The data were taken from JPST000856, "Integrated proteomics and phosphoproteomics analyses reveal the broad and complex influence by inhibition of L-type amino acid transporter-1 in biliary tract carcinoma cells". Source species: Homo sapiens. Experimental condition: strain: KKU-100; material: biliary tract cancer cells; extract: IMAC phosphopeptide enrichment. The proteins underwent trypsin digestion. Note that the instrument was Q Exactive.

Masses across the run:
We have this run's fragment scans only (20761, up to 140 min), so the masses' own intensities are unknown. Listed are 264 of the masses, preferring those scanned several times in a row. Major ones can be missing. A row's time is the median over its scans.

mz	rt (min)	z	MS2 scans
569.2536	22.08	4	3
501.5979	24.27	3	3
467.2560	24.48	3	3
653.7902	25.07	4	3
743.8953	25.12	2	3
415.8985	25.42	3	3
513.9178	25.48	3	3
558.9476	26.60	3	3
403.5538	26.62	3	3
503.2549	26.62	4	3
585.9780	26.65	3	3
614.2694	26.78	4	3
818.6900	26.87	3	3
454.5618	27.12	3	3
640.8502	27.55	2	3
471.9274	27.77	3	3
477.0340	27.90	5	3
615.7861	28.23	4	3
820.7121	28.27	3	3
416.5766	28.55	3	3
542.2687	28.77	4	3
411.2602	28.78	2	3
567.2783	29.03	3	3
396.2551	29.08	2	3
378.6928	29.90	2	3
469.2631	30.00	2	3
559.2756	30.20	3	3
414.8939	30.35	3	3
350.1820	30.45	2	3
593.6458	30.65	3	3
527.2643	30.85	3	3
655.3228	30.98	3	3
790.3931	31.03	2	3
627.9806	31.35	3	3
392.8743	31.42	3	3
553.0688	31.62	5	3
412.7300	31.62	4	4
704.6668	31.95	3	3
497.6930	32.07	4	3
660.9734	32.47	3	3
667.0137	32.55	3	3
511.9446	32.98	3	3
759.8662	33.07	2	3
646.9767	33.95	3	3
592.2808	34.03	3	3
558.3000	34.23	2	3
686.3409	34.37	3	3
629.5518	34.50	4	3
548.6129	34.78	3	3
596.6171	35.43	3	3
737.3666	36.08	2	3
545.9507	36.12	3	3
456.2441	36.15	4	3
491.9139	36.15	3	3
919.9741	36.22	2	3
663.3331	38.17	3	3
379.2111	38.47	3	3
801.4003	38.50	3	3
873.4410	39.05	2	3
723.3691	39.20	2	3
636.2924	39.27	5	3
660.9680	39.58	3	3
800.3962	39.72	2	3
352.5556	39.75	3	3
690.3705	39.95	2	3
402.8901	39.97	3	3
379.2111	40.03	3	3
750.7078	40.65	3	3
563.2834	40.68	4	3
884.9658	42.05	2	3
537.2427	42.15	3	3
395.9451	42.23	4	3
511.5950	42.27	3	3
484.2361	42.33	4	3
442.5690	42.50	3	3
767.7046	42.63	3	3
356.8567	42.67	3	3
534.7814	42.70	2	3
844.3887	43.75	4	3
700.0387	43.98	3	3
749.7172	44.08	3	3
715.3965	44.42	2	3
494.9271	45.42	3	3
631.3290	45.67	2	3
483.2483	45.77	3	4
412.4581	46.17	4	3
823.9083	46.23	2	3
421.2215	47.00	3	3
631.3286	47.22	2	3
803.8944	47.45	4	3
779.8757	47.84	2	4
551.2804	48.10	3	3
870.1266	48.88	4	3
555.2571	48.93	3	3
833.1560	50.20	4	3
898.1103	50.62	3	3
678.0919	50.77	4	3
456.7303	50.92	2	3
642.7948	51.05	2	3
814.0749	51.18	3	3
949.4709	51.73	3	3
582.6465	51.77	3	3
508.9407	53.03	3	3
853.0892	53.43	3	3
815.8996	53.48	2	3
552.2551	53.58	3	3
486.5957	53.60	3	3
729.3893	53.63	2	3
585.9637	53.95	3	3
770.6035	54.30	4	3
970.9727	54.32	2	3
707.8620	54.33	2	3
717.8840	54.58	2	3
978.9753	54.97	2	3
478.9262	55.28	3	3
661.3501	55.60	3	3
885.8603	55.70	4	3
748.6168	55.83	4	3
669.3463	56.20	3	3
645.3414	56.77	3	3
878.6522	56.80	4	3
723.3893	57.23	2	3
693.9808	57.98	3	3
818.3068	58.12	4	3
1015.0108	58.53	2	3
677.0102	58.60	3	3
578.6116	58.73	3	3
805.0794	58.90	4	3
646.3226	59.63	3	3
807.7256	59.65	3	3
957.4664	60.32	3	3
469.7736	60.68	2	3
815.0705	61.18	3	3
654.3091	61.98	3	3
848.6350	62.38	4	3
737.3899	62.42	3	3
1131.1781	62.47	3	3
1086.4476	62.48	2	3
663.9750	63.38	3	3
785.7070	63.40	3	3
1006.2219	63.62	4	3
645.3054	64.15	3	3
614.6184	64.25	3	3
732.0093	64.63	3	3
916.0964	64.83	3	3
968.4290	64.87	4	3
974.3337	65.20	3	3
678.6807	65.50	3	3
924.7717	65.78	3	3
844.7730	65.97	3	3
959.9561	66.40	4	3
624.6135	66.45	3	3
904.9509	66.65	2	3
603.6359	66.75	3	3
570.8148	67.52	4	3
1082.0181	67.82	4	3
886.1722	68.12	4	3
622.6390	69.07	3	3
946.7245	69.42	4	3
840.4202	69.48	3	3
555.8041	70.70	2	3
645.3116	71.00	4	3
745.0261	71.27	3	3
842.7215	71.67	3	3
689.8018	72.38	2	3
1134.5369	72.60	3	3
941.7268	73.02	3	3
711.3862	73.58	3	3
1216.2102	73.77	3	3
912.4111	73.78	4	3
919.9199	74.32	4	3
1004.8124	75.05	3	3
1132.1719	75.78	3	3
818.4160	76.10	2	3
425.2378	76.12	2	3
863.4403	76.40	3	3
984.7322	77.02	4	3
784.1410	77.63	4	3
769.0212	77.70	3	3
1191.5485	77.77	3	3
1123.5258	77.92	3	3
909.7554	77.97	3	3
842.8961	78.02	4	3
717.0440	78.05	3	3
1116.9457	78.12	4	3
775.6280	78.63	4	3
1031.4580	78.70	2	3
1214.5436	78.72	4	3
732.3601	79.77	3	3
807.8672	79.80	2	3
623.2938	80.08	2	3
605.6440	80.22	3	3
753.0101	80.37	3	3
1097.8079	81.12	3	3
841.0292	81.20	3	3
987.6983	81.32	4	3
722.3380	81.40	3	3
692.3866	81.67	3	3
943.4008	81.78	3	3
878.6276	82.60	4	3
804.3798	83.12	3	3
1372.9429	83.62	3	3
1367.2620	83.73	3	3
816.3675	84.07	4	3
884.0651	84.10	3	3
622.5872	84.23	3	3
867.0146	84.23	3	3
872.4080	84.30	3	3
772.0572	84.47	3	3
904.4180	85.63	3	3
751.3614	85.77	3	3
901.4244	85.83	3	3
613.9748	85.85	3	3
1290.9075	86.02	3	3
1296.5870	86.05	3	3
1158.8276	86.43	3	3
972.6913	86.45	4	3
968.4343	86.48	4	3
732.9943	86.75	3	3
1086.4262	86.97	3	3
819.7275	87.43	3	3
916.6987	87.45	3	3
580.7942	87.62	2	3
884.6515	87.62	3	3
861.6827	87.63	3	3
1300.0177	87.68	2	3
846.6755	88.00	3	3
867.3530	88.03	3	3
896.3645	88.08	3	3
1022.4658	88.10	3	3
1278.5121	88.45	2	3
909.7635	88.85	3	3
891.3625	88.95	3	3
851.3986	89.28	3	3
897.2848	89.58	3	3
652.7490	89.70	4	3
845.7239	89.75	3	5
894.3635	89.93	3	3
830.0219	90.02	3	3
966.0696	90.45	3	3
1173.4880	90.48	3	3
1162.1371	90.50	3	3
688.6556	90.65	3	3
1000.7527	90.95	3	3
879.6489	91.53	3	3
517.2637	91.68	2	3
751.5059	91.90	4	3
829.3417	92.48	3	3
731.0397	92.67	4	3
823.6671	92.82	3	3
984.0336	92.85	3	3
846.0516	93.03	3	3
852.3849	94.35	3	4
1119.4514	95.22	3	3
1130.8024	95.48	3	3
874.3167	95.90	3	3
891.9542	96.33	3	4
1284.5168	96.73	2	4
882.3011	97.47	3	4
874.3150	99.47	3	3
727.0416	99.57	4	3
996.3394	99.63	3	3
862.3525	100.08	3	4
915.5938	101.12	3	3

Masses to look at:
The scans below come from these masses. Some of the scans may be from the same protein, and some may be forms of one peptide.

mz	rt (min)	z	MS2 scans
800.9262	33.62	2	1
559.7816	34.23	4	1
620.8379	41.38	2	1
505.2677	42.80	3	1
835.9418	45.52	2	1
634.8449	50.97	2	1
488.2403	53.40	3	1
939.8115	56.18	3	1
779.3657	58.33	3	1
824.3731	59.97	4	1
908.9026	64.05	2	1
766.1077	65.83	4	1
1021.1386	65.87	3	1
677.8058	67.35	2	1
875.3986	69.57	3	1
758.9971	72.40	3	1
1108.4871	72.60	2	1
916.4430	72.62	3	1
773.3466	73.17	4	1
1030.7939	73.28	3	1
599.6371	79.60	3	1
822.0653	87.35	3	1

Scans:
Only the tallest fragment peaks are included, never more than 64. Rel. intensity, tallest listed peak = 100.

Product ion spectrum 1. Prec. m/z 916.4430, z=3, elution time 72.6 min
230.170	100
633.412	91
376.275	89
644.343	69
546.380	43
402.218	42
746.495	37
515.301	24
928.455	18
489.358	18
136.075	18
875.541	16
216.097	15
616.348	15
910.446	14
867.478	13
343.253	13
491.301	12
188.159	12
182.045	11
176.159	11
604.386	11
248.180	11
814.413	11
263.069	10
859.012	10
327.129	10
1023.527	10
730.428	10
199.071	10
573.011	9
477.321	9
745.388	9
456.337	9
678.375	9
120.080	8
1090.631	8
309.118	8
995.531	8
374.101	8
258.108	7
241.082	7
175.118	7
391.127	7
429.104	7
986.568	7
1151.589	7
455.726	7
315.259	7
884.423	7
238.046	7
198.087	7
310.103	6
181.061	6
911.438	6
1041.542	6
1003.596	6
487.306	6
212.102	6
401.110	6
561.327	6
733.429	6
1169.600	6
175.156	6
Candidates: {"[TMT6plex]-GDLETS[Phospho]NLQDM[Oxidation]QSQEISGLK[TMT6plex]": 0.95}
Protein: Centromere protein F (CENPF, P49454)
Identified fragments:
230.170 → intact tag
633.412 → y4
376.275 → y1
644.343 → b4
546.380 → y3
402.218 → b2
746.495 → y5
515.301 → b3
928.455 → b7-H3PO4
489.358 → y2
875.541 → y6
216.097 → int QS
616.348 → a4
910.446 → p-H2O+++
814.413 → b6-H3PO4
263.069 → int DM[Oxidation]
745.388 → b5
1090.631 → y8
258.108 → int QE
391.127 → int QDM[Oxidation]
986.568 → y7-NH3
198.087 → int QS-H2O
1041.542 → b8-H3PO4
1003.596 → y7
487.306 → a3
1169.600 → b9-H3PO4

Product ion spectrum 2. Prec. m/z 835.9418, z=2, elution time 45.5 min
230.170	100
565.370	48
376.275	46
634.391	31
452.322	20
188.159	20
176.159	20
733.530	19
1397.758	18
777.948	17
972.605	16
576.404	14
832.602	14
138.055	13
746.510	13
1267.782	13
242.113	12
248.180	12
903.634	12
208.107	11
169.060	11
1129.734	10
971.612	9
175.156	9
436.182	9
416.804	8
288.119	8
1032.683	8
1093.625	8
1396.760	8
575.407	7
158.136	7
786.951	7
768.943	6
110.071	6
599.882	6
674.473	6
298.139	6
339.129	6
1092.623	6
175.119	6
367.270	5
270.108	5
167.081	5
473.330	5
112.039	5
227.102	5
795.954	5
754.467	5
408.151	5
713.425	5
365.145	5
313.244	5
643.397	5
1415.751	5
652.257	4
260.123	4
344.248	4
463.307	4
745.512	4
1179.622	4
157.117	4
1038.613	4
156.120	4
Candidates: {"[Acetyl]-SGTSS[Phospho]PEAVK[TMT6plex]K[TMT6plex]": 0.98}
Protein: Protein MON2 homolog (MON2, Q7Z3U7)
Identified fragments:
230.170 → intact tag
565.370 → y6++
376.275 → y1
733.530 → y2
832.602 → y3
903.634 → y4
169.060 → b2-H2O
1129.734 → y6
288.119 → b3
1032.683 → y5
786.951 → p-H3PO4++
599.882 → y7-H3PO4++
298.139 → int PEA
270.108 → b3-H2O
754.467 → int PEAVK[TMT6plex]
643.397 → y8-H3PO4++
260.123 → a3

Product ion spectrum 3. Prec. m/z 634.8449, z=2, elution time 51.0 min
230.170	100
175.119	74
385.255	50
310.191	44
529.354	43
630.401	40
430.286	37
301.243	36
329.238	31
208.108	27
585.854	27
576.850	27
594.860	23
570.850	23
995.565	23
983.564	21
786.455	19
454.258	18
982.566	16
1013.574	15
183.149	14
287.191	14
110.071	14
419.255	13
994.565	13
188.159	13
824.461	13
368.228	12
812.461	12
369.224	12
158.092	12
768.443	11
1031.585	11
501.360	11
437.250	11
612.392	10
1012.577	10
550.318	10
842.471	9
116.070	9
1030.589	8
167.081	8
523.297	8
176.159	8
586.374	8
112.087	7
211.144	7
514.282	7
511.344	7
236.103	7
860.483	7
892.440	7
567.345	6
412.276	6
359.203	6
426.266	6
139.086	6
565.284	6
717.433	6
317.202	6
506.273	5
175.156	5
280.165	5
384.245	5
Candidates: {"[TMT6plex]-VTVTSS[Phospho]PIR": 0.98}
Protein: Golgin-45 (BLZF1, Q9H2G9)
Identified fragments:
230.170 → intact tag
175.119 → y1
385.255 → y3
529.354 → b3
630.401 → b4
430.286 → b2
301.243 → a1
329.238 → b1
585.854 → p-H3PO4++
786.455 → b6-H3PO4
368.228 → y3-NH3
158.092 → y1-NH3
501.360 → a3
612.392 → b4-H2O
842.471 → y8-H3PO4
112.087 → immonium R-NH3
511.344 → b3-H2O
412.276 → b2-H2O
717.433 → b5

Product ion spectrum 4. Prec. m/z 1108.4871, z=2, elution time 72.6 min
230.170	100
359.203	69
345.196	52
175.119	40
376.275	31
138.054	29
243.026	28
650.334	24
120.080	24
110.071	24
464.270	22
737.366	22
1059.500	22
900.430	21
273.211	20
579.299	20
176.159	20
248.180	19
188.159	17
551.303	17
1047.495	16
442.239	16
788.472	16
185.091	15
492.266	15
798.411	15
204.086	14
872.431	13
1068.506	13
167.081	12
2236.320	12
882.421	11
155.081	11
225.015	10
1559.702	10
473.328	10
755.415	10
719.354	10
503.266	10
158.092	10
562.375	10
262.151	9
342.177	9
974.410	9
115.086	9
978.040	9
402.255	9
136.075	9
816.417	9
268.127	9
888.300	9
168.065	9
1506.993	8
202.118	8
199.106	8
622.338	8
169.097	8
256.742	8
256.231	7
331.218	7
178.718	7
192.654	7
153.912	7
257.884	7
Candidates: {"[TMT6plex]-DFSASYFSGEQEVT[Phospho]PSR": 0.85, "[TMT6plex]-DFSASYFS[Phospho]GEQEVTPSR": 0.15}
The fragments leave the site open.
Protein: Centromere protein F (CENPF, P49454)
Identified fragments, taking the likeliest candidate:
230.170 → intact tag
359.203 → y3
345.196 → b1
175.119 → y1
650.334 → b4
120.080 → immonium F
464.270 → a2
737.366 → b5
1059.500 → p-H3PO4++
900.430 → b6
579.299 → b3
551.303 → a3
1047.495 → b7
442.239 → y4-H3PO4
185.091 → int PS
492.266 → b2
798.411 → y7-H3PO4
872.431 → a6
167.081 → int PS-H2O
882.421 → b6-H2O
719.354 → b5-H2O
158.092 → y1-NH3
262.151 → y2
342.177 → y3-NH3
136.075 → immonium Y
622.338 → a4

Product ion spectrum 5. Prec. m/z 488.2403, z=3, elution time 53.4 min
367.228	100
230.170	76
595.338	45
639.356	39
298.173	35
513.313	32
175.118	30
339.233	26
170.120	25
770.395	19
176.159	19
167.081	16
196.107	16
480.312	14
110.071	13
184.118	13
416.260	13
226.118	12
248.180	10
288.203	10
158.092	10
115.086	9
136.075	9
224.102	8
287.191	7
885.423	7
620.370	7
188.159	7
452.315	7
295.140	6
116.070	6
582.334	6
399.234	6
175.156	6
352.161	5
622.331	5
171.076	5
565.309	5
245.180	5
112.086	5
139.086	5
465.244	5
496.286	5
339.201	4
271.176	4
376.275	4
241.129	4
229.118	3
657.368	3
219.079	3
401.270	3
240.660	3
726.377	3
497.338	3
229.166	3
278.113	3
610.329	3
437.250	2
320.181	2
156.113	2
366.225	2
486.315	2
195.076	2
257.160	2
Candidates: {"[TMT6plex]-HLDMGS[Phospho]PQLR": 0.99}
Protein: Centrosomal protein of 68 kDa (CEP68, Q76N32)
Identified fragments:
367.228 → b1
230.170 → intact tag
595.338 → b3
639.356 → y6-H3PO4
298.173 → b3++
513.313 → y4
175.118 → y1
339.233 → a1
770.395 → y7-H3PO4
480.312 → b2
110.071 → immonium H
184.118 → b1++
416.260 → y3
226.118 → int PQ
288.203 → y2
158.092 → y1-NH3
885.423 → y8-H3PO4
452.315 → a2
582.334 → y5-H3PO4
399.234 → y3-NH3
112.086 → immonium R-NH3
496.286 → y4-NH3
339.201 → int PQL
271.176 → y2-NH3
229.118 → int LD
240.660 → b2++
726.377 → b4
320.181 → y6-H3PO4++
257.160 → y4++

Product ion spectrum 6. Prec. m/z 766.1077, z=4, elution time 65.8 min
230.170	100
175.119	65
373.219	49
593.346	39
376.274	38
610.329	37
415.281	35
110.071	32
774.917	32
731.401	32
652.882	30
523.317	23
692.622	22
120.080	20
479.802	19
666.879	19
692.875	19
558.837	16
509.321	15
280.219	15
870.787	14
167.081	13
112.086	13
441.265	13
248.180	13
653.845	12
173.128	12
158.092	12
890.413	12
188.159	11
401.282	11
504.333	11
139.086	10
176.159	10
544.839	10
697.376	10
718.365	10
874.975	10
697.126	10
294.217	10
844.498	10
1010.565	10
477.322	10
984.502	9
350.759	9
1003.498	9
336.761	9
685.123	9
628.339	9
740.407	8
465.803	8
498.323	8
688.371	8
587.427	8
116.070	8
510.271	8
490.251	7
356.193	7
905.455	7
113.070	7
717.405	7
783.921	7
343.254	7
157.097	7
Candidates: {"[TMT6plex]-K[TMT6plex]LEESAS[Phospho]FESLSPS[Phospho]SRPAS[Phospho]PTR": 0.25, "[TMT6plex]-K[TMT6plex]LEESAS[Phospho]FESLSPSS[Phospho]RPAS[Phospho]PTR": 0.25, "[TMT6plex]-K[TMT6plex]LEESAS[Phospho]FESLS[Phospho]PSSRPAS[Phospho]PTR": 0.20}
The fragments leave the site open.
Protein: Adenomatous polyposis coli protein (APC, P25054), if the peptide is right
Identified fragments, taking the likeliest candidate:
230.170 → intact tag
175.119 → y1
373.219 → y3
593.346 → b7-H3PO4++
610.329 → y6-H3PO4
415.281 → b3++
774.917 → b10-H3PO4++
731.401 → b9-H3PO4++
523.317 → b5++
120.080 → immonium F
479.802 → b4++
666.879 → b8-H3PO4++
558.837 → b6++
112.086 → immonium R-NH3
158.092 → y1-NH3
874.975 → b12-H3PO4++
294.217 → b1++
350.759 → b2++
587.427 → b1
356.193 → y3-NH3

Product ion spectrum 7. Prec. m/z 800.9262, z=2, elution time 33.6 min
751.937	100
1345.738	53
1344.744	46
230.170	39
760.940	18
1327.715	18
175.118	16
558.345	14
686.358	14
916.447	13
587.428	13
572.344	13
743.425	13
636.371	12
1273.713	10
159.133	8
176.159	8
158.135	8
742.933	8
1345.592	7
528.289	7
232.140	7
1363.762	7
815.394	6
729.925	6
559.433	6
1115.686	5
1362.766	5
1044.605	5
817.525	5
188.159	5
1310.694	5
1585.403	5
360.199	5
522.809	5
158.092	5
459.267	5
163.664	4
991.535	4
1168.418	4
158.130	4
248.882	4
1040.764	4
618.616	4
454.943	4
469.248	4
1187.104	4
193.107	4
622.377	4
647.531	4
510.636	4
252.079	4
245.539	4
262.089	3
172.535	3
Candidates: {"[TMT6plex]-K[TMT6plex]TESAS[Phospho]VQGR": 0.98}
Protein: Ribosome-binding protein 1 (RRBP1, Q9P2E9)
Identified fragments:
751.937 → p-H3PO4++
230.170 → intact tag
175.118 → y1
686.358 → y7-H3PO4
916.447 → y9-H3PO4
587.428 → b1
572.344 → b7-H3PO4++
636.371 → b8-H3PO4++
528.289 → y5-H3PO4
232.140 → y2
815.394 → y8-H3PO4
559.433 → a1
1044.605 → b6-H3PO4
817.525 → b3
360.199 → y3
522.809 → b6-H3PO4++
158.092 → y1-NH3
459.267 → y4

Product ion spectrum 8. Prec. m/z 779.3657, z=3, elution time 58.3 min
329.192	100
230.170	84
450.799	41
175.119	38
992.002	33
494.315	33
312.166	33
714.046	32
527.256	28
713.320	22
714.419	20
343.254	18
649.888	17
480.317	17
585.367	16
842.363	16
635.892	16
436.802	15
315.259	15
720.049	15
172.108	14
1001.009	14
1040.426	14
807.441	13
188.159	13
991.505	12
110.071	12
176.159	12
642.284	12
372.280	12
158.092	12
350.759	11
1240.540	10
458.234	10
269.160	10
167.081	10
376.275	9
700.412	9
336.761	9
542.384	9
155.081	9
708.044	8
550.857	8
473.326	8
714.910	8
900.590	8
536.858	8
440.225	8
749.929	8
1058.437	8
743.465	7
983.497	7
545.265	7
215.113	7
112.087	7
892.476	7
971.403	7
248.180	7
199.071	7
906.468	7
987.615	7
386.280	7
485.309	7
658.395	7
Candidates: {"[TMT6plex]-LK[TMT6plex]AESIS[Phospho]EEADS[Phospho]EPGR": 0.90, "[TMT6plex]-LK[TMT6plex]AES[Phospho]ISEEADS[Phospho]EPGR": 0.10}
The fragments leave the site open.
Protein: Bromodomain and WD repeat-containing protein 1 (BRWD1, Q9NSI6)
Identified fragments, taking the likeliest candidate:
329.192 → y3
230.170 → intact tag
450.799 → b4++
175.119 → y1
494.315 → b5++
312.166 → y3-NH3
527.256 → y5-H3PO4
713.320 → y7-H3PO4
343.254 → b1
649.888 → b8-H3PO4++
585.367 → b7-H3PO4++
842.363 → y8-H3PO4
315.259 → a1
807.441 → b11-H3PO4++
642.284 → y6-H3PO4
158.092 → y1-NH3
350.759 → b2++
458.234 → y4
155.081 → int PG
550.857 → b6++
900.590 → b4
440.225 → y4-H2O
749.929 → b10-H3PO4++
215.113 → y2-NH3
112.087 → immonium R-NH3
971.403 → y9-H3PO4
987.615 → b5
386.280 → b3++
485.309 → b5-H2O++

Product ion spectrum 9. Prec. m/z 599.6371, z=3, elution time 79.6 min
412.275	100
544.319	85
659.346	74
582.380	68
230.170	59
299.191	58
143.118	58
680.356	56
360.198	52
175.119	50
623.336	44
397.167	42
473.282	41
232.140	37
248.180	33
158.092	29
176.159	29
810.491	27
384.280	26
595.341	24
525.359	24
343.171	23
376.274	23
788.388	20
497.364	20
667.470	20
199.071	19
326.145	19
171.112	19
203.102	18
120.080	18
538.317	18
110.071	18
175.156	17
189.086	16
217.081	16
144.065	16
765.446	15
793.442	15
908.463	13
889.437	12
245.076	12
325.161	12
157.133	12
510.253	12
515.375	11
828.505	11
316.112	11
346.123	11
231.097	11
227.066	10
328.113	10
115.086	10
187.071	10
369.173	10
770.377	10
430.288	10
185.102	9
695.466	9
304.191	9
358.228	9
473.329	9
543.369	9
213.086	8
Candidates: {"[TMT6plex]-S[Phospho]LLGIDTEDAIQGR": 0.99}
Protein: Centromere protein F (CENPF, P49454)
Identified fragments:
412.275 → b2-H3PO4
544.319 → y5
659.346 → y6
582.380 → b4-H3PO4
230.170 → intact tag
143.118 → int LG-CO
680.356 → b4
360.198 → y3
175.119 → y1
623.336 → b3
397.167 → b1
473.282 → y4
232.140 → y2
158.092 → y1-NH3
810.491 → b6-H3PO4
595.341 → a3
525.359 → b3-H3PO4
343.171 → y3-NH3
788.388 → y7
199.071 → int DT-H2O
171.112 → int LG
203.102 → int TE-CO
189.086 → int DT-CO
217.081 → int DT
765.446 → a5
793.442 → b5
908.463 → b6
889.437 → y8
245.076 → int ED
510.253 → b2
316.112 → int EDA
346.123 → int DTE
231.097 → int TE
227.066 → int ED-H2O
328.113 → int DTE-H2O
187.071 → int DA
369.173 → a1
770.377 → y7-H2O
695.466 → b5-H3PO4
213.086 → int TE-H2O

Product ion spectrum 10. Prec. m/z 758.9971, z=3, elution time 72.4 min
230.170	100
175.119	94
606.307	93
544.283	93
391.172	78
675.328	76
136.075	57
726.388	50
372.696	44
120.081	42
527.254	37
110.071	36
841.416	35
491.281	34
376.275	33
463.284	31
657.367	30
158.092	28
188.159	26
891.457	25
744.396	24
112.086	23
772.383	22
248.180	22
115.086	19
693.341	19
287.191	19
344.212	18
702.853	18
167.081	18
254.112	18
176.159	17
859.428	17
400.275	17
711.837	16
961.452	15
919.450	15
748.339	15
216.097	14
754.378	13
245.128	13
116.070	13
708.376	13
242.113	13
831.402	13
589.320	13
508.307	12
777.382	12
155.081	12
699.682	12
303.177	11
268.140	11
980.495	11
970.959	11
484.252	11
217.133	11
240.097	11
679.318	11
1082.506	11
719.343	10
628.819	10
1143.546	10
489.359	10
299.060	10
Candidates: {"[TMT6plex]-GGFDS[Phospho]PFYRDS[Phospho]LPGSQR": 0.90, "[TMT6plex]-GGFDS[Phospho]PFY[Phospho]RDSLPGSQR": 0.05}
The fragments leave the site open.
Protein: Hamartin (TSC1, Q92574)
Identified fragments, taking the likeliest candidate:
230.170 → intact tag
175.119 → y1
606.307 → b4
544.283 → y5
675.328 → b5-H3PO4
136.075 → immonium Y
726.388 → y7-H3PO4
120.081 → immonium F
527.254 → y5-NH3
841.416 → y8-H3PO4
491.281 → b3
463.284 → a3
657.367 → y6
158.092 → y1-NH3
112.086 → immonium R-NH3
772.383 → b6-H3PO4
287.191 → b1
344.212 → b2
702.853 → y12-H3PO4++
919.450 → b7-H3PO4
216.097 → int SQ
245.128 → int PF
242.113 → int PGS
155.081 → int PG
303.177 → y2
217.133 → int PF-CO
679.318 → int PFYRD
1082.506 → b8-H3PO4

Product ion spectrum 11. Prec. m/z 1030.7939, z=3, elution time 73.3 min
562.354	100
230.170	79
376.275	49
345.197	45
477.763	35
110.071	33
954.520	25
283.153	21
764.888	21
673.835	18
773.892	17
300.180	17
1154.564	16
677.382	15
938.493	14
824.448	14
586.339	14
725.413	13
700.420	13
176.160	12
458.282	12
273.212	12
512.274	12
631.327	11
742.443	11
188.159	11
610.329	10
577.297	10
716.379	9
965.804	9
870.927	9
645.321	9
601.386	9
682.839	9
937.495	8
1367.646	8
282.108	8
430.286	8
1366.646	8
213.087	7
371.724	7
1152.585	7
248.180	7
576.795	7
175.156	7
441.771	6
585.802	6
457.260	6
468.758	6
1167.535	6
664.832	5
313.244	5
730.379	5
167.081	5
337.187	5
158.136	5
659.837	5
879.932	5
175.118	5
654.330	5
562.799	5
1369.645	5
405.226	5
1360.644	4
Candidates: {"[TMT6plex]-DIQRPDS[Phospho]EHGLS[Phospho]PDSENFDWK[TMT6plex]": 0.80, "[TMT6plex]-DIQRPDS[Phospho]EHGLSPDS[Phospho]ENFDWK[TMT6plex]": 0.15}
The fragments leave the site open.
Protein: Adenomatous polyposis coli protein (APC, P25054)
Identified fragments, taking the likeliest candidate:
562.354 → y2
230.170 → intact tag
376.275 → y1
345.197 → b1
477.763 → b6++
110.071 → immonium H
954.520 → b6
673.835 → b10-H3PO4++
1154.564 → y7
677.382 → y3
938.493 → y5
824.448 → y4
586.339 → b3
725.413 → b4-NH3
458.282 → b2
512.274 → b7-H3PO4++
742.443 → b4
645.321 → b9-H3PO4++
937.495 → b6-NH3
1367.646 → y9 13C
430.286 → a2
1366.646 → y9
213.087 → int PD
371.724 → b4++
1152.585 → b8-H3PO4
576.795 → b8-H3PO4++
468.758 → b6-H2O++
730.379 → b11-H3PO4++

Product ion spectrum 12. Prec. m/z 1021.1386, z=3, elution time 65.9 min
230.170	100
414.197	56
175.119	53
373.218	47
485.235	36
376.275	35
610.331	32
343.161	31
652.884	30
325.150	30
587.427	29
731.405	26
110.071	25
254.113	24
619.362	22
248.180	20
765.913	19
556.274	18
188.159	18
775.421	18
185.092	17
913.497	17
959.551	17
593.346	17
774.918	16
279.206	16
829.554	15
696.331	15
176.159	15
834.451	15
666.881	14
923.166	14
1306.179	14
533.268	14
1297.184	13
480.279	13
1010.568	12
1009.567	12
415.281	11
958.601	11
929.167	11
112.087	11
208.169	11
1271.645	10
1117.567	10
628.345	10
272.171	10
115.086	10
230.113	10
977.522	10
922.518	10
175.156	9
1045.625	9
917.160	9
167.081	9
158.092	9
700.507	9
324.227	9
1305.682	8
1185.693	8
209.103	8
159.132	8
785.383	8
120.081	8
Candidates: {"[TMT6plex]-K[TMT6plex]LEESAS[Phospho]FESLS[Phospho]PSSRPAS[Phospho]PTR": 0.30, "[TMT6plex]-K[TMT6plex]LEESAS[Phospho]FESLSPS[Phospho]SRPAS[Phospho]PTR": 0.20, "[TMT6plex]-K[TMT6plex]LEESAS[Phospho]FESLSPSS[Phospho]RPAS[Phospho]PTR": 0.20, "[TMT6plex]-K[TMT6plex]LEESAS[Phospho]FESLS[Phospho]PSS[Phospho]RPASPTR": 0.05}
The fragments leave the site open.
Protein: Adenomatous polyposis coli protein (APC, P25054), if the peptide is right
Identified fragments, taking the likeliest candidate:
230.170 → intact tag
175.119 → y1
373.218 → y3
610.331 → y6-H3PO4
587.427 → b1
731.405 → b9-H3PO4++
775.421 → b10-H3PO4++ 13C
593.346 → b7-H3PO4++
774.918 → b10-H3PO4++
829.554 → b3
666.881 → b8-H3PO4++
415.281 → b3++
958.601 → b4
112.087 → immonium R-NH3
1045.625 → b5
158.092 → y1-NH3
700.507 → b2
1185.693 → b7-H3PO4
120.081 → immonium F

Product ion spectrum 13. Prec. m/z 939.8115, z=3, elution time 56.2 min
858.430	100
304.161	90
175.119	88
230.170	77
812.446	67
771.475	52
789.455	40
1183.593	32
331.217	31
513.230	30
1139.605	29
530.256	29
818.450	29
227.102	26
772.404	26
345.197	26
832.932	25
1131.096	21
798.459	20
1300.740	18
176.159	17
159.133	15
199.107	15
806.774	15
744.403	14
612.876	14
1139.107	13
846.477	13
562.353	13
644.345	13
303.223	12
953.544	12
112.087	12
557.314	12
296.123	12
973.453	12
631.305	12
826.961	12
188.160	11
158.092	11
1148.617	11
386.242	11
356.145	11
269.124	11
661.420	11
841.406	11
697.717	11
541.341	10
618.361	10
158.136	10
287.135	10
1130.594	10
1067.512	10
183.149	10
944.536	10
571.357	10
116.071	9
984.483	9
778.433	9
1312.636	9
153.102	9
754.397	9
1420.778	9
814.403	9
Candidates: {"[TMT6plex]-TPESQPDT[Phospho]PPGTPLVSQDEK[TMT6plex]R": 0.99}
Protein: Bifunctional polynucleotide phosphatase/kinase (PNKP, Q96T60)
Identified fragments:
175.119 → y1
230.170 → intact tag
331.217 → b1
818.450 → y13-NH3++
772.404 → b5
1300.740 → y9
744.403 → a5
644.345 → b4
303.223 → a1
112.087 → immonium R-NH3
557.314 → b3
826.961 → y13++
158.092 → y1-NH3
661.420 → y3
1067.512 → b8-H3PO4
984.483 → b7
778.433 → y12++
754.397 → b5-H2O

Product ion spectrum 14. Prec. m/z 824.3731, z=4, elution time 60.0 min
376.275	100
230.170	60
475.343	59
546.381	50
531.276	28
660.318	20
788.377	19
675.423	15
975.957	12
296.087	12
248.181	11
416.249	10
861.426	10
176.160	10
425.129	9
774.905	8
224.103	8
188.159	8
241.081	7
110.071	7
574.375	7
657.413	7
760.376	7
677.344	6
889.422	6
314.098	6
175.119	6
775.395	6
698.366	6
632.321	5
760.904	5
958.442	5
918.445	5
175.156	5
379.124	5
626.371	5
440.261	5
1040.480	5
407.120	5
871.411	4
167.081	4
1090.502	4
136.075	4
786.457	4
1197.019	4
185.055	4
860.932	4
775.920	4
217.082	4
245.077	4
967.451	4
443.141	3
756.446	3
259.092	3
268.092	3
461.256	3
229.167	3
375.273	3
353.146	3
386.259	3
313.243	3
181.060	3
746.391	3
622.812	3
Candidates: {"[TMT6plex]-WDEQTSNTK[TMT6plex]GDDDEES[Phospho]DEEAVK[TMT6plex]": 0.99}
Protein: U4/U6 small nuclear ribonucleoprotein Prp3 (PRPF3, O43395)
Identified fragments:
376.275 → y1
230.170 → intact tag
475.343 → y2
546.381 → y3
531.276 → b2
660.318 → b3
788.377 → b4
675.423 → y4
975.957 → b13++
416.249 → b1
861.426 → a5
774.905 → b9++
241.081 → int EE-H2O
657.413 → y4-H2O
889.422 → b5
632.321 → a3
958.442 → b6-H2O
918.445 → b12++
1040.480 → b14++
871.411 → b5-H2O
1090.502 → b7
786.457 → y5-H2O
1197.019 → b17-H3PO4++
860.932 → b11++
217.082 → int DE-CO
245.077 → int DE
967.451 → b13-NH3++
259.092 → int EE

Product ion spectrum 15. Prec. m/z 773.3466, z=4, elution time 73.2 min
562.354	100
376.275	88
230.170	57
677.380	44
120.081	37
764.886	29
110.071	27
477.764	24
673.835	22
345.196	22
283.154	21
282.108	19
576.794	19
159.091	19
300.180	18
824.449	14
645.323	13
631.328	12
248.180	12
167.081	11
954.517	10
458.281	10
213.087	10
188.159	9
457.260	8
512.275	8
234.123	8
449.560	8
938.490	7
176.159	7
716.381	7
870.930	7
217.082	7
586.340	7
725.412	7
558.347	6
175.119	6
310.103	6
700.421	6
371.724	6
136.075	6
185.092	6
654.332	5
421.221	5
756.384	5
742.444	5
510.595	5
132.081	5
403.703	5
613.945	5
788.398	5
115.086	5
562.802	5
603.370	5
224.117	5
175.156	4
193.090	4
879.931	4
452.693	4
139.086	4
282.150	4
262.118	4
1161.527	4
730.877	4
Candidates: {"[TMT6plex]-DIQRPDS[Phospho]EHGLS[Phospho]PDSENFDWK[TMT6plex]": 0.50, "[TMT6plex]-DIQRPDS[Phospho]EHGLSPDS[Phospho]ENFDWK[TMT6plex]": 0.45}
The fragments leave the site open.
Protein: Adenomatous polyposis coli protein (APC, P25054)
Identified fragments, taking the likeliest candidate:
562.354 → y2
376.275 → y1
230.170 → intact tag
677.380 → y3
120.081 → immonium F
110.071 → immonium H
477.764 → b6++
673.835 → b10-H3PO4++
345.196 → b1
576.794 → b8-H3PO4++
159.091 → immonium W
824.449 → y4
645.323 → b9-H3PO4++
954.517 → b6
458.281 → b2
213.087 → int PD
512.275 → b7-H3PO4++
234.123 → int NF-CO
938.490 → y5
217.082 → int SE
586.340 → b3
725.412 → b4-NH3
558.347 → a3
371.724 → b4++
185.092 → int PD-CO
742.444 → b4
262.118 → int NF

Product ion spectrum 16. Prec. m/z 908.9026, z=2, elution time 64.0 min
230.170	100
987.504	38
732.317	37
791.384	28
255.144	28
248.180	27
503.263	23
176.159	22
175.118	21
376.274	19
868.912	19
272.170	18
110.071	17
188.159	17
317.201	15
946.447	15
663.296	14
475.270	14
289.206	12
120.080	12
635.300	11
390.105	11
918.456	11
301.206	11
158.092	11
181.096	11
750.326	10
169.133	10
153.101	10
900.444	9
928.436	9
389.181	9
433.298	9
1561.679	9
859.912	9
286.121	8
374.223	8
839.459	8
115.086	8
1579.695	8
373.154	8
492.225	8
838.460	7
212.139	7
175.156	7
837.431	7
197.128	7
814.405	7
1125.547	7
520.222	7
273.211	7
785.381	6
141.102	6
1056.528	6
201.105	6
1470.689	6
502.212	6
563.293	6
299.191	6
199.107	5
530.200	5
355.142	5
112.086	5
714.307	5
Candidates: {"[TMT6plex]-SGEC[Carbamidomethyl]S[Phospho]PVPMGSFPR": 0.99}
Protein: Adenomatous polyposis coli protein (APC, P25054)
Identified fragments:
230.170 → intact tag
987.504 → y9
732.317 → b5-H3PO4
791.384 → y7
255.144 → y2-NH3
503.263 → b3
175.118 → y1
272.170 → y2
317.201 → b1
663.296 → b4
475.270 → a3
289.206 → a1
120.080 → immonium F
635.300 → a4
158.092 → y1-NH3
928.436 → b7-H3PO4
389.181 → int GSFP
859.912 → p-H3PO4++
286.121 → int PMG
374.223 → b2
373.154 → int PMGS
520.222 → int PMGSF
1056.528 → y10-H3PO4
563.293 → y5
112.086 → immonium R-NH3

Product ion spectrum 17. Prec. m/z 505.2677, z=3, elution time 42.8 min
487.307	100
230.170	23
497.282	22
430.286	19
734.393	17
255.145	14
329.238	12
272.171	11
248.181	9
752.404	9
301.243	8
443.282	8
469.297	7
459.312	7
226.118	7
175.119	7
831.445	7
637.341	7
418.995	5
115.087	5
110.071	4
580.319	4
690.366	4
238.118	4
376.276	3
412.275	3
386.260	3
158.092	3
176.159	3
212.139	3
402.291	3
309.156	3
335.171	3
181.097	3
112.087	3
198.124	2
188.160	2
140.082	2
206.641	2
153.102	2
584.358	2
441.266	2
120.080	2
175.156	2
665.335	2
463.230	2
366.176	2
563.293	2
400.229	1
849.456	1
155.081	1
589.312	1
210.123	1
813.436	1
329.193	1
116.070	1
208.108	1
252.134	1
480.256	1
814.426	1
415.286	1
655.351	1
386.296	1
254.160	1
Candidates: no peptide assigned

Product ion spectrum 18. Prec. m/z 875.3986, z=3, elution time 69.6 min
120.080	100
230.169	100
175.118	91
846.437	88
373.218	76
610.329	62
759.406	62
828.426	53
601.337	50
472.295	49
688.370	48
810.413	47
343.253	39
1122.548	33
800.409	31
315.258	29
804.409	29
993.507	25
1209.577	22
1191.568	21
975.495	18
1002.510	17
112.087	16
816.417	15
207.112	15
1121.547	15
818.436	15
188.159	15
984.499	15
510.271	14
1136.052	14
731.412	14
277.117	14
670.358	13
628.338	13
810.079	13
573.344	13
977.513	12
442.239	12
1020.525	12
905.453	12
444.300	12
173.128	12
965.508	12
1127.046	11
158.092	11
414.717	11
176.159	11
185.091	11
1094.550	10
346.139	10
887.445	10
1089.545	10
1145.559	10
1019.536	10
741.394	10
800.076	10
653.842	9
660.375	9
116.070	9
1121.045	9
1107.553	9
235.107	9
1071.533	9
Candidates: {"[TMT6plex]-LEESASFESLS[Phospho]PSSRPAS[Phospho]PTR": 0.50, "[TMT6plex]-LEESASFESLSPSS[Phospho]RPAS[Phospho]PTR": 0.20, "[TMT6plex]-LEESASFESLSPS[Phospho]SRPAS[Phospho]PTR": 0.20}
The fragments leave the site open.
Protein: Adenomatous polyposis coli protein (APC, P25054)
Identified fragments, taking the likeliest candidate:
120.080 → immonium F
230.169 → intact tag
175.118 → y1
846.437 → b6
373.218 → y3
610.329 → y6-H3PO4
759.406 → b5
828.426 → b6-H2O
601.337 → b3
472.295 → b2
688.370 → b4
343.253 → b1
1122.548 → b8
315.258 → a1
993.507 → b7
1209.577 → b9
1191.568 → b9-H2O
975.495 → b7-H2O
112.087 → immonium R-NH3
207.112 → int SF-CO
731.412 → a5
277.117 → int FE
670.358 → b4-H2O
573.344 → a3
442.239 → y4-H3PO4
444.300 → a2
965.508 → a7
158.092 → y1-NH3
185.091 → int PS
1094.550 → a8
346.139 → y6-NH3++
741.394 → b5-H2O
660.375 → a4
235.107 → int SF

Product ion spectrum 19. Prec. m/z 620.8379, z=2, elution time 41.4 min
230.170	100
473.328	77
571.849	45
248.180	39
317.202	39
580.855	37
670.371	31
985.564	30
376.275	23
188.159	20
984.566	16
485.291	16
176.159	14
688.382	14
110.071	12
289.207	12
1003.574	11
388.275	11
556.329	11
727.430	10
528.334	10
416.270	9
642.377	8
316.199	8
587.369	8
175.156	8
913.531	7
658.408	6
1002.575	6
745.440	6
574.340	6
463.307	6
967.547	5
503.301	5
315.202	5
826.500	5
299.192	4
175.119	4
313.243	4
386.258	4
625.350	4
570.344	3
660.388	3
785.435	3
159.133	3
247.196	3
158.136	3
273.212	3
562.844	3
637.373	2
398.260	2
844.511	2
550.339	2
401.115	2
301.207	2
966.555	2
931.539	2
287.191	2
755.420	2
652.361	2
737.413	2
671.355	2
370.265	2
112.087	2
Candidates: {"[TMT6plex]-SVS[Phospho]ANPK[TMT6plex]": 0.98}
Protein: Serine/threonine-protein kinase MARK2 (MARK2, Q7KZI7)
Identified fragments:
230.170 → intact tag
473.328 → y2
571.849 → p-H3PO4++
317.202 → b1
670.371 → b5-H3PO4
376.275 → y1
485.291 → b3-H3PO4
289.207 → a1
388.275 → a2
556.329 → b4-H3PO4
727.430 → y5-H3PO4
416.270 → b2
587.369 → y3
658.408 → y4
826.500 → y6-H3PO4
570.344 → y3-NH3
398.260 → b2-H2O

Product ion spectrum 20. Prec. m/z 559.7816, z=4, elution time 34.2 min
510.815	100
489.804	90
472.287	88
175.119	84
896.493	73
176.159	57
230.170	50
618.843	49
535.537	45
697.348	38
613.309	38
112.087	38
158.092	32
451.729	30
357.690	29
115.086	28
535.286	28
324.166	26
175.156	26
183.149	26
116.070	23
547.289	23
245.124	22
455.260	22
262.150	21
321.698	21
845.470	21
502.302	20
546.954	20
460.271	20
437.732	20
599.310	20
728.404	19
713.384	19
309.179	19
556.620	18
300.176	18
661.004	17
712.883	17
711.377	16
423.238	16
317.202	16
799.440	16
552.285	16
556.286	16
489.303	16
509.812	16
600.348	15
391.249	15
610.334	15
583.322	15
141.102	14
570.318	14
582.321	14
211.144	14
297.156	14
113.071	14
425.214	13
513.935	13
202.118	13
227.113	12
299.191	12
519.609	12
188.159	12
Candidates: {"[TMT6plex]-SGS[Phospho]RDSTPSRPAQQPLSR": 0.70, "[TMT6plex]-S[Phospho]GSRDSTPSRPAQQPLSR": 0.25}
The fragments leave the site open.
Protein: Adenomatous polyposis coli protein (APC, P25054)
Identified fragments, taking the likeliest candidate:
472.287 → y4
175.119 → y1
896.493 → y8
230.170 → intact tag
618.843 → y11++
535.537 → p-H3PO4++++ 13C
112.087 → immonium R-NH3
158.092 → y1-NH3
451.729 → b7-H3PO4++
357.690 → b5-H3PO4++
535.286 → p-H3PO4++++
245.124 → y2-NH3
455.260 → y4-NH3
262.150 → y2
728.404 → y6
713.384 → y13++ 13C
300.176 → b4-H3PO4++
712.883 → y13++
711.377 → y6-NH3
317.202 → b1
799.440 → y7
600.348 → y5
610.334 → y11-NH3++
583.322 → y5-NH3
570.318 → y10++
297.156 → int PAQ
425.214 → int PAQQ
513.935 → y14+++

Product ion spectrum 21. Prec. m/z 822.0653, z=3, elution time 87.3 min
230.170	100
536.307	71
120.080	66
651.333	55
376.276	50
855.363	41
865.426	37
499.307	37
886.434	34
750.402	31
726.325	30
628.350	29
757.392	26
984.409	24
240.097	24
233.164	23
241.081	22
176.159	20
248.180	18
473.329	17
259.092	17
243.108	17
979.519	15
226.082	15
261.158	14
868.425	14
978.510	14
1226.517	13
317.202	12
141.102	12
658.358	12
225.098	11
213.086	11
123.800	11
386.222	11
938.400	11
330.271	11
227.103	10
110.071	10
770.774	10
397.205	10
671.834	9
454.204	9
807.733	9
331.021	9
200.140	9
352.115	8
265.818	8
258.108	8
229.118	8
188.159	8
Candidates: {"[TMT6plex]-SS[Phospho]LEEEQNLFIDVDC[Carbamidomethyl]K[TMT6plex]": 0.98}
Protein: Rho guanine nucleotide exchange factor 10 (ARHGEF10, O15013)
Identified fragments:
230.170 → intact tag
536.307 → y2
120.080 → immonium F
651.333 → y3
376.276 → y1
855.363 → b5
865.426 → y5
499.307 → b3-H3PO4
886.434 → b6-H3PO4
750.402 → y4
726.325 → b4
628.350 → b4-H3PO4
757.392 → b5-H3PO4
984.409 → b6
240.097 → int EQ-H2O
233.164 → int LF-CO
241.081 → int EE-H2O
259.092 → int EE
243.108 → int QN
979.519 → y6 13C
261.158 → int LF
978.510 → y6
1226.517 → b8
317.202 → b1
386.222 → b2-H3PO4
258.108 → int EQ
229.118 → int ID

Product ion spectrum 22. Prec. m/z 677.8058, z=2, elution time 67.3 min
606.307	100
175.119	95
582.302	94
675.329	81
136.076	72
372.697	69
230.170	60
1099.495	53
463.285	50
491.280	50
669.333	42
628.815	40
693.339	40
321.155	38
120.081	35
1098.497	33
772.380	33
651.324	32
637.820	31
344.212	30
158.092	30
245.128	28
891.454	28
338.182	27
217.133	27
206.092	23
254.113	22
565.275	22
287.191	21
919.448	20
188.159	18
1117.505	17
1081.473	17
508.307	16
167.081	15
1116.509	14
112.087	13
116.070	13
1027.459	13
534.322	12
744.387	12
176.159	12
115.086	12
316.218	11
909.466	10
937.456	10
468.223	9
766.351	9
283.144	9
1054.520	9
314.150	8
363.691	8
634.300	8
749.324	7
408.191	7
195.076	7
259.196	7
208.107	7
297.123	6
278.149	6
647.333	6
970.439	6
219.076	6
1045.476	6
Compared with scan 10, the neutral mass is about 920.37 Da lighter. Recurring here: that scan's b1, b2, b3, b4 and y1.
Candidates: {"[TMT6plex]-GGFDS[Phospho]PFYR": 0.99}
Protein: Hamartin (TSC1, Q92574)
Identified fragments:
606.307 → b4
175.119 → y1
582.302 → y4
675.329 → b5-H3PO4
136.076 → immonium Y
230.170 → intact tag
463.285 → a3
491.280 → b3
628.815 → p-H3PO4++
321.155 → y2-NH3
120.081 → immonium F
772.380 → b6-H3PO4
651.324 → y5-H3PO4
344.212 → b2
158.092 → y1-NH3
245.128 → int PF
338.182 → y2
217.133 → int PF-CO
565.275 → y4-NH3
287.191 → b1
919.448 → b7-H3PO4
112.087 → immonium R-NH3
316.218 → a2
468.223 → y3-NH3
766.351 → y6-H3PO4
283.144 → y4-NH3++
408.191 → int PFY
259.196 → a1
970.439 → y8-H3PO4

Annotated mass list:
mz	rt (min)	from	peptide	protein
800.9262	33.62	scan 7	[TMT6plex]-K[TMT6plex]TESAS[Phospho]VQGR	RRBP1
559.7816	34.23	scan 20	[TMT6plex]-SGS[Phospho]RDSTPSRPAQQPLSR (site uncertain)	APC
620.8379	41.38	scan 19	[TMT6plex]-SVS[Phospho]ANPK[TMT6plex]	MARK2
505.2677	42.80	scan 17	no label	-
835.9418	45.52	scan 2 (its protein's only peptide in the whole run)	[Acetyl]-SGTSS[Phospho]PEAVK[TMT6plex]K[TMT6plex]	MON2 (rests on one peptide)
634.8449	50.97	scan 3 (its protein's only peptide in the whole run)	[TMT6plex]-VTVTSS[Phospho]PIR	BLZF1 (rests on one peptide)
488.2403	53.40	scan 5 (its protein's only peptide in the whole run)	[TMT6plex]-HLDMGS[Phospho]PQLR	CEP68 (rests on one peptide)
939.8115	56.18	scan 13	[TMT6plex]-TPESQPDT[Phospho]PPGTPLVSQDEK[TMT6plex]R	PNKP
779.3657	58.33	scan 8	[TMT6plex]-LK[TMT6plex]AESIS[Phospho]EEADS[Phospho]EPGR (site uncertain)	BRWD1
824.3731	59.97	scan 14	[TMT6plex]-WDEQTSNTK[TMT6plex]GDDDEES[Phospho]DEEAVK[TMT6plex]	PRPF3
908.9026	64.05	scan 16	[TMT6plex]-SGEC[Carbamidomethyl]S[Phospho]PVPMGSFPR	APC
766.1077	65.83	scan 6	[TMT6plex]-K[TMT6plex]LEESAS[Phospho]FESLSPS[Phospho]SRPAS[Phospho]PTR (only a guess)	APC, if the peptide is right
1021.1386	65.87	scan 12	[TMT6plex]-K[TMT6plex]LEESAS[Phospho]FESLS[Phospho]PSSRPAS[Phospho]PTR (only a guess)	APC, if the peptide is right
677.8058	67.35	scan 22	[TMT6plex]-GGFDS[Phospho]PFYR	TSC1
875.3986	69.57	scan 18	[TMT6plex]-LEESASFESLS[Phospho]PSSRPAS[Phospho]PTR (site uncertain)	APC
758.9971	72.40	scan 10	[TMT6plex]-GGFDS[Phospho]PFYRDS[Phospho]LPGSQR (site uncertain)	TSC1
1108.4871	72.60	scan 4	[TMT6plex]-DFSASYFSGEQEVT[Phospho]PSR (site uncertain)	CENPF
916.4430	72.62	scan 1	[TMT6plex]-GDLETS[Phospho]NLQDM[Oxidation]QSQEISGLK[TMT6plex]	CENPF
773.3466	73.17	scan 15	[TMT6plex]-DIQRPDS[Phospho]EHGLS[Phospho]PDSENFDWK[TMT6plex] (site uncertain)	APC
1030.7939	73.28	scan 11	[TMT6plex]-DIQRPDS[Phospho]EHGLS[Phospho]PDSENFDWK[TMT6plex] (site uncertain)	APC
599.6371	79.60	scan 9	[TMT6plex]-S[Phospho]LLGIDTEDAIQGR	CENPF
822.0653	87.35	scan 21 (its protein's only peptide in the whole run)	[TMT6plex]-SS[Phospho]LEEEQNLFIDVDC[Carbamidomethyl]K[TMT6plex]	ARHGEF10 (rests on one peptide)

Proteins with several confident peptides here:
- Scans 1, 4 and 9: 3 peptides of Centromere protein F (CENPF, P49454). These scans cover residues 240-256, 1243-1262 and 1654-1667 of its 3114 residues.
- Scans 10 and 22: 2 peptides of Hamartin (TSC1, Q92574). These scans cover residues 501-517 of its 1164 residues.
- Scans 11, 15, 16, 18 and 20: 4 peptides of Adenomatous polyposis coli protein (APC, P25054). These scans cover residues 107-120, 2082-2102, 2302-2319 and 2456-2476 of its 2843 residues. Scans 6 and 12 may belong here too.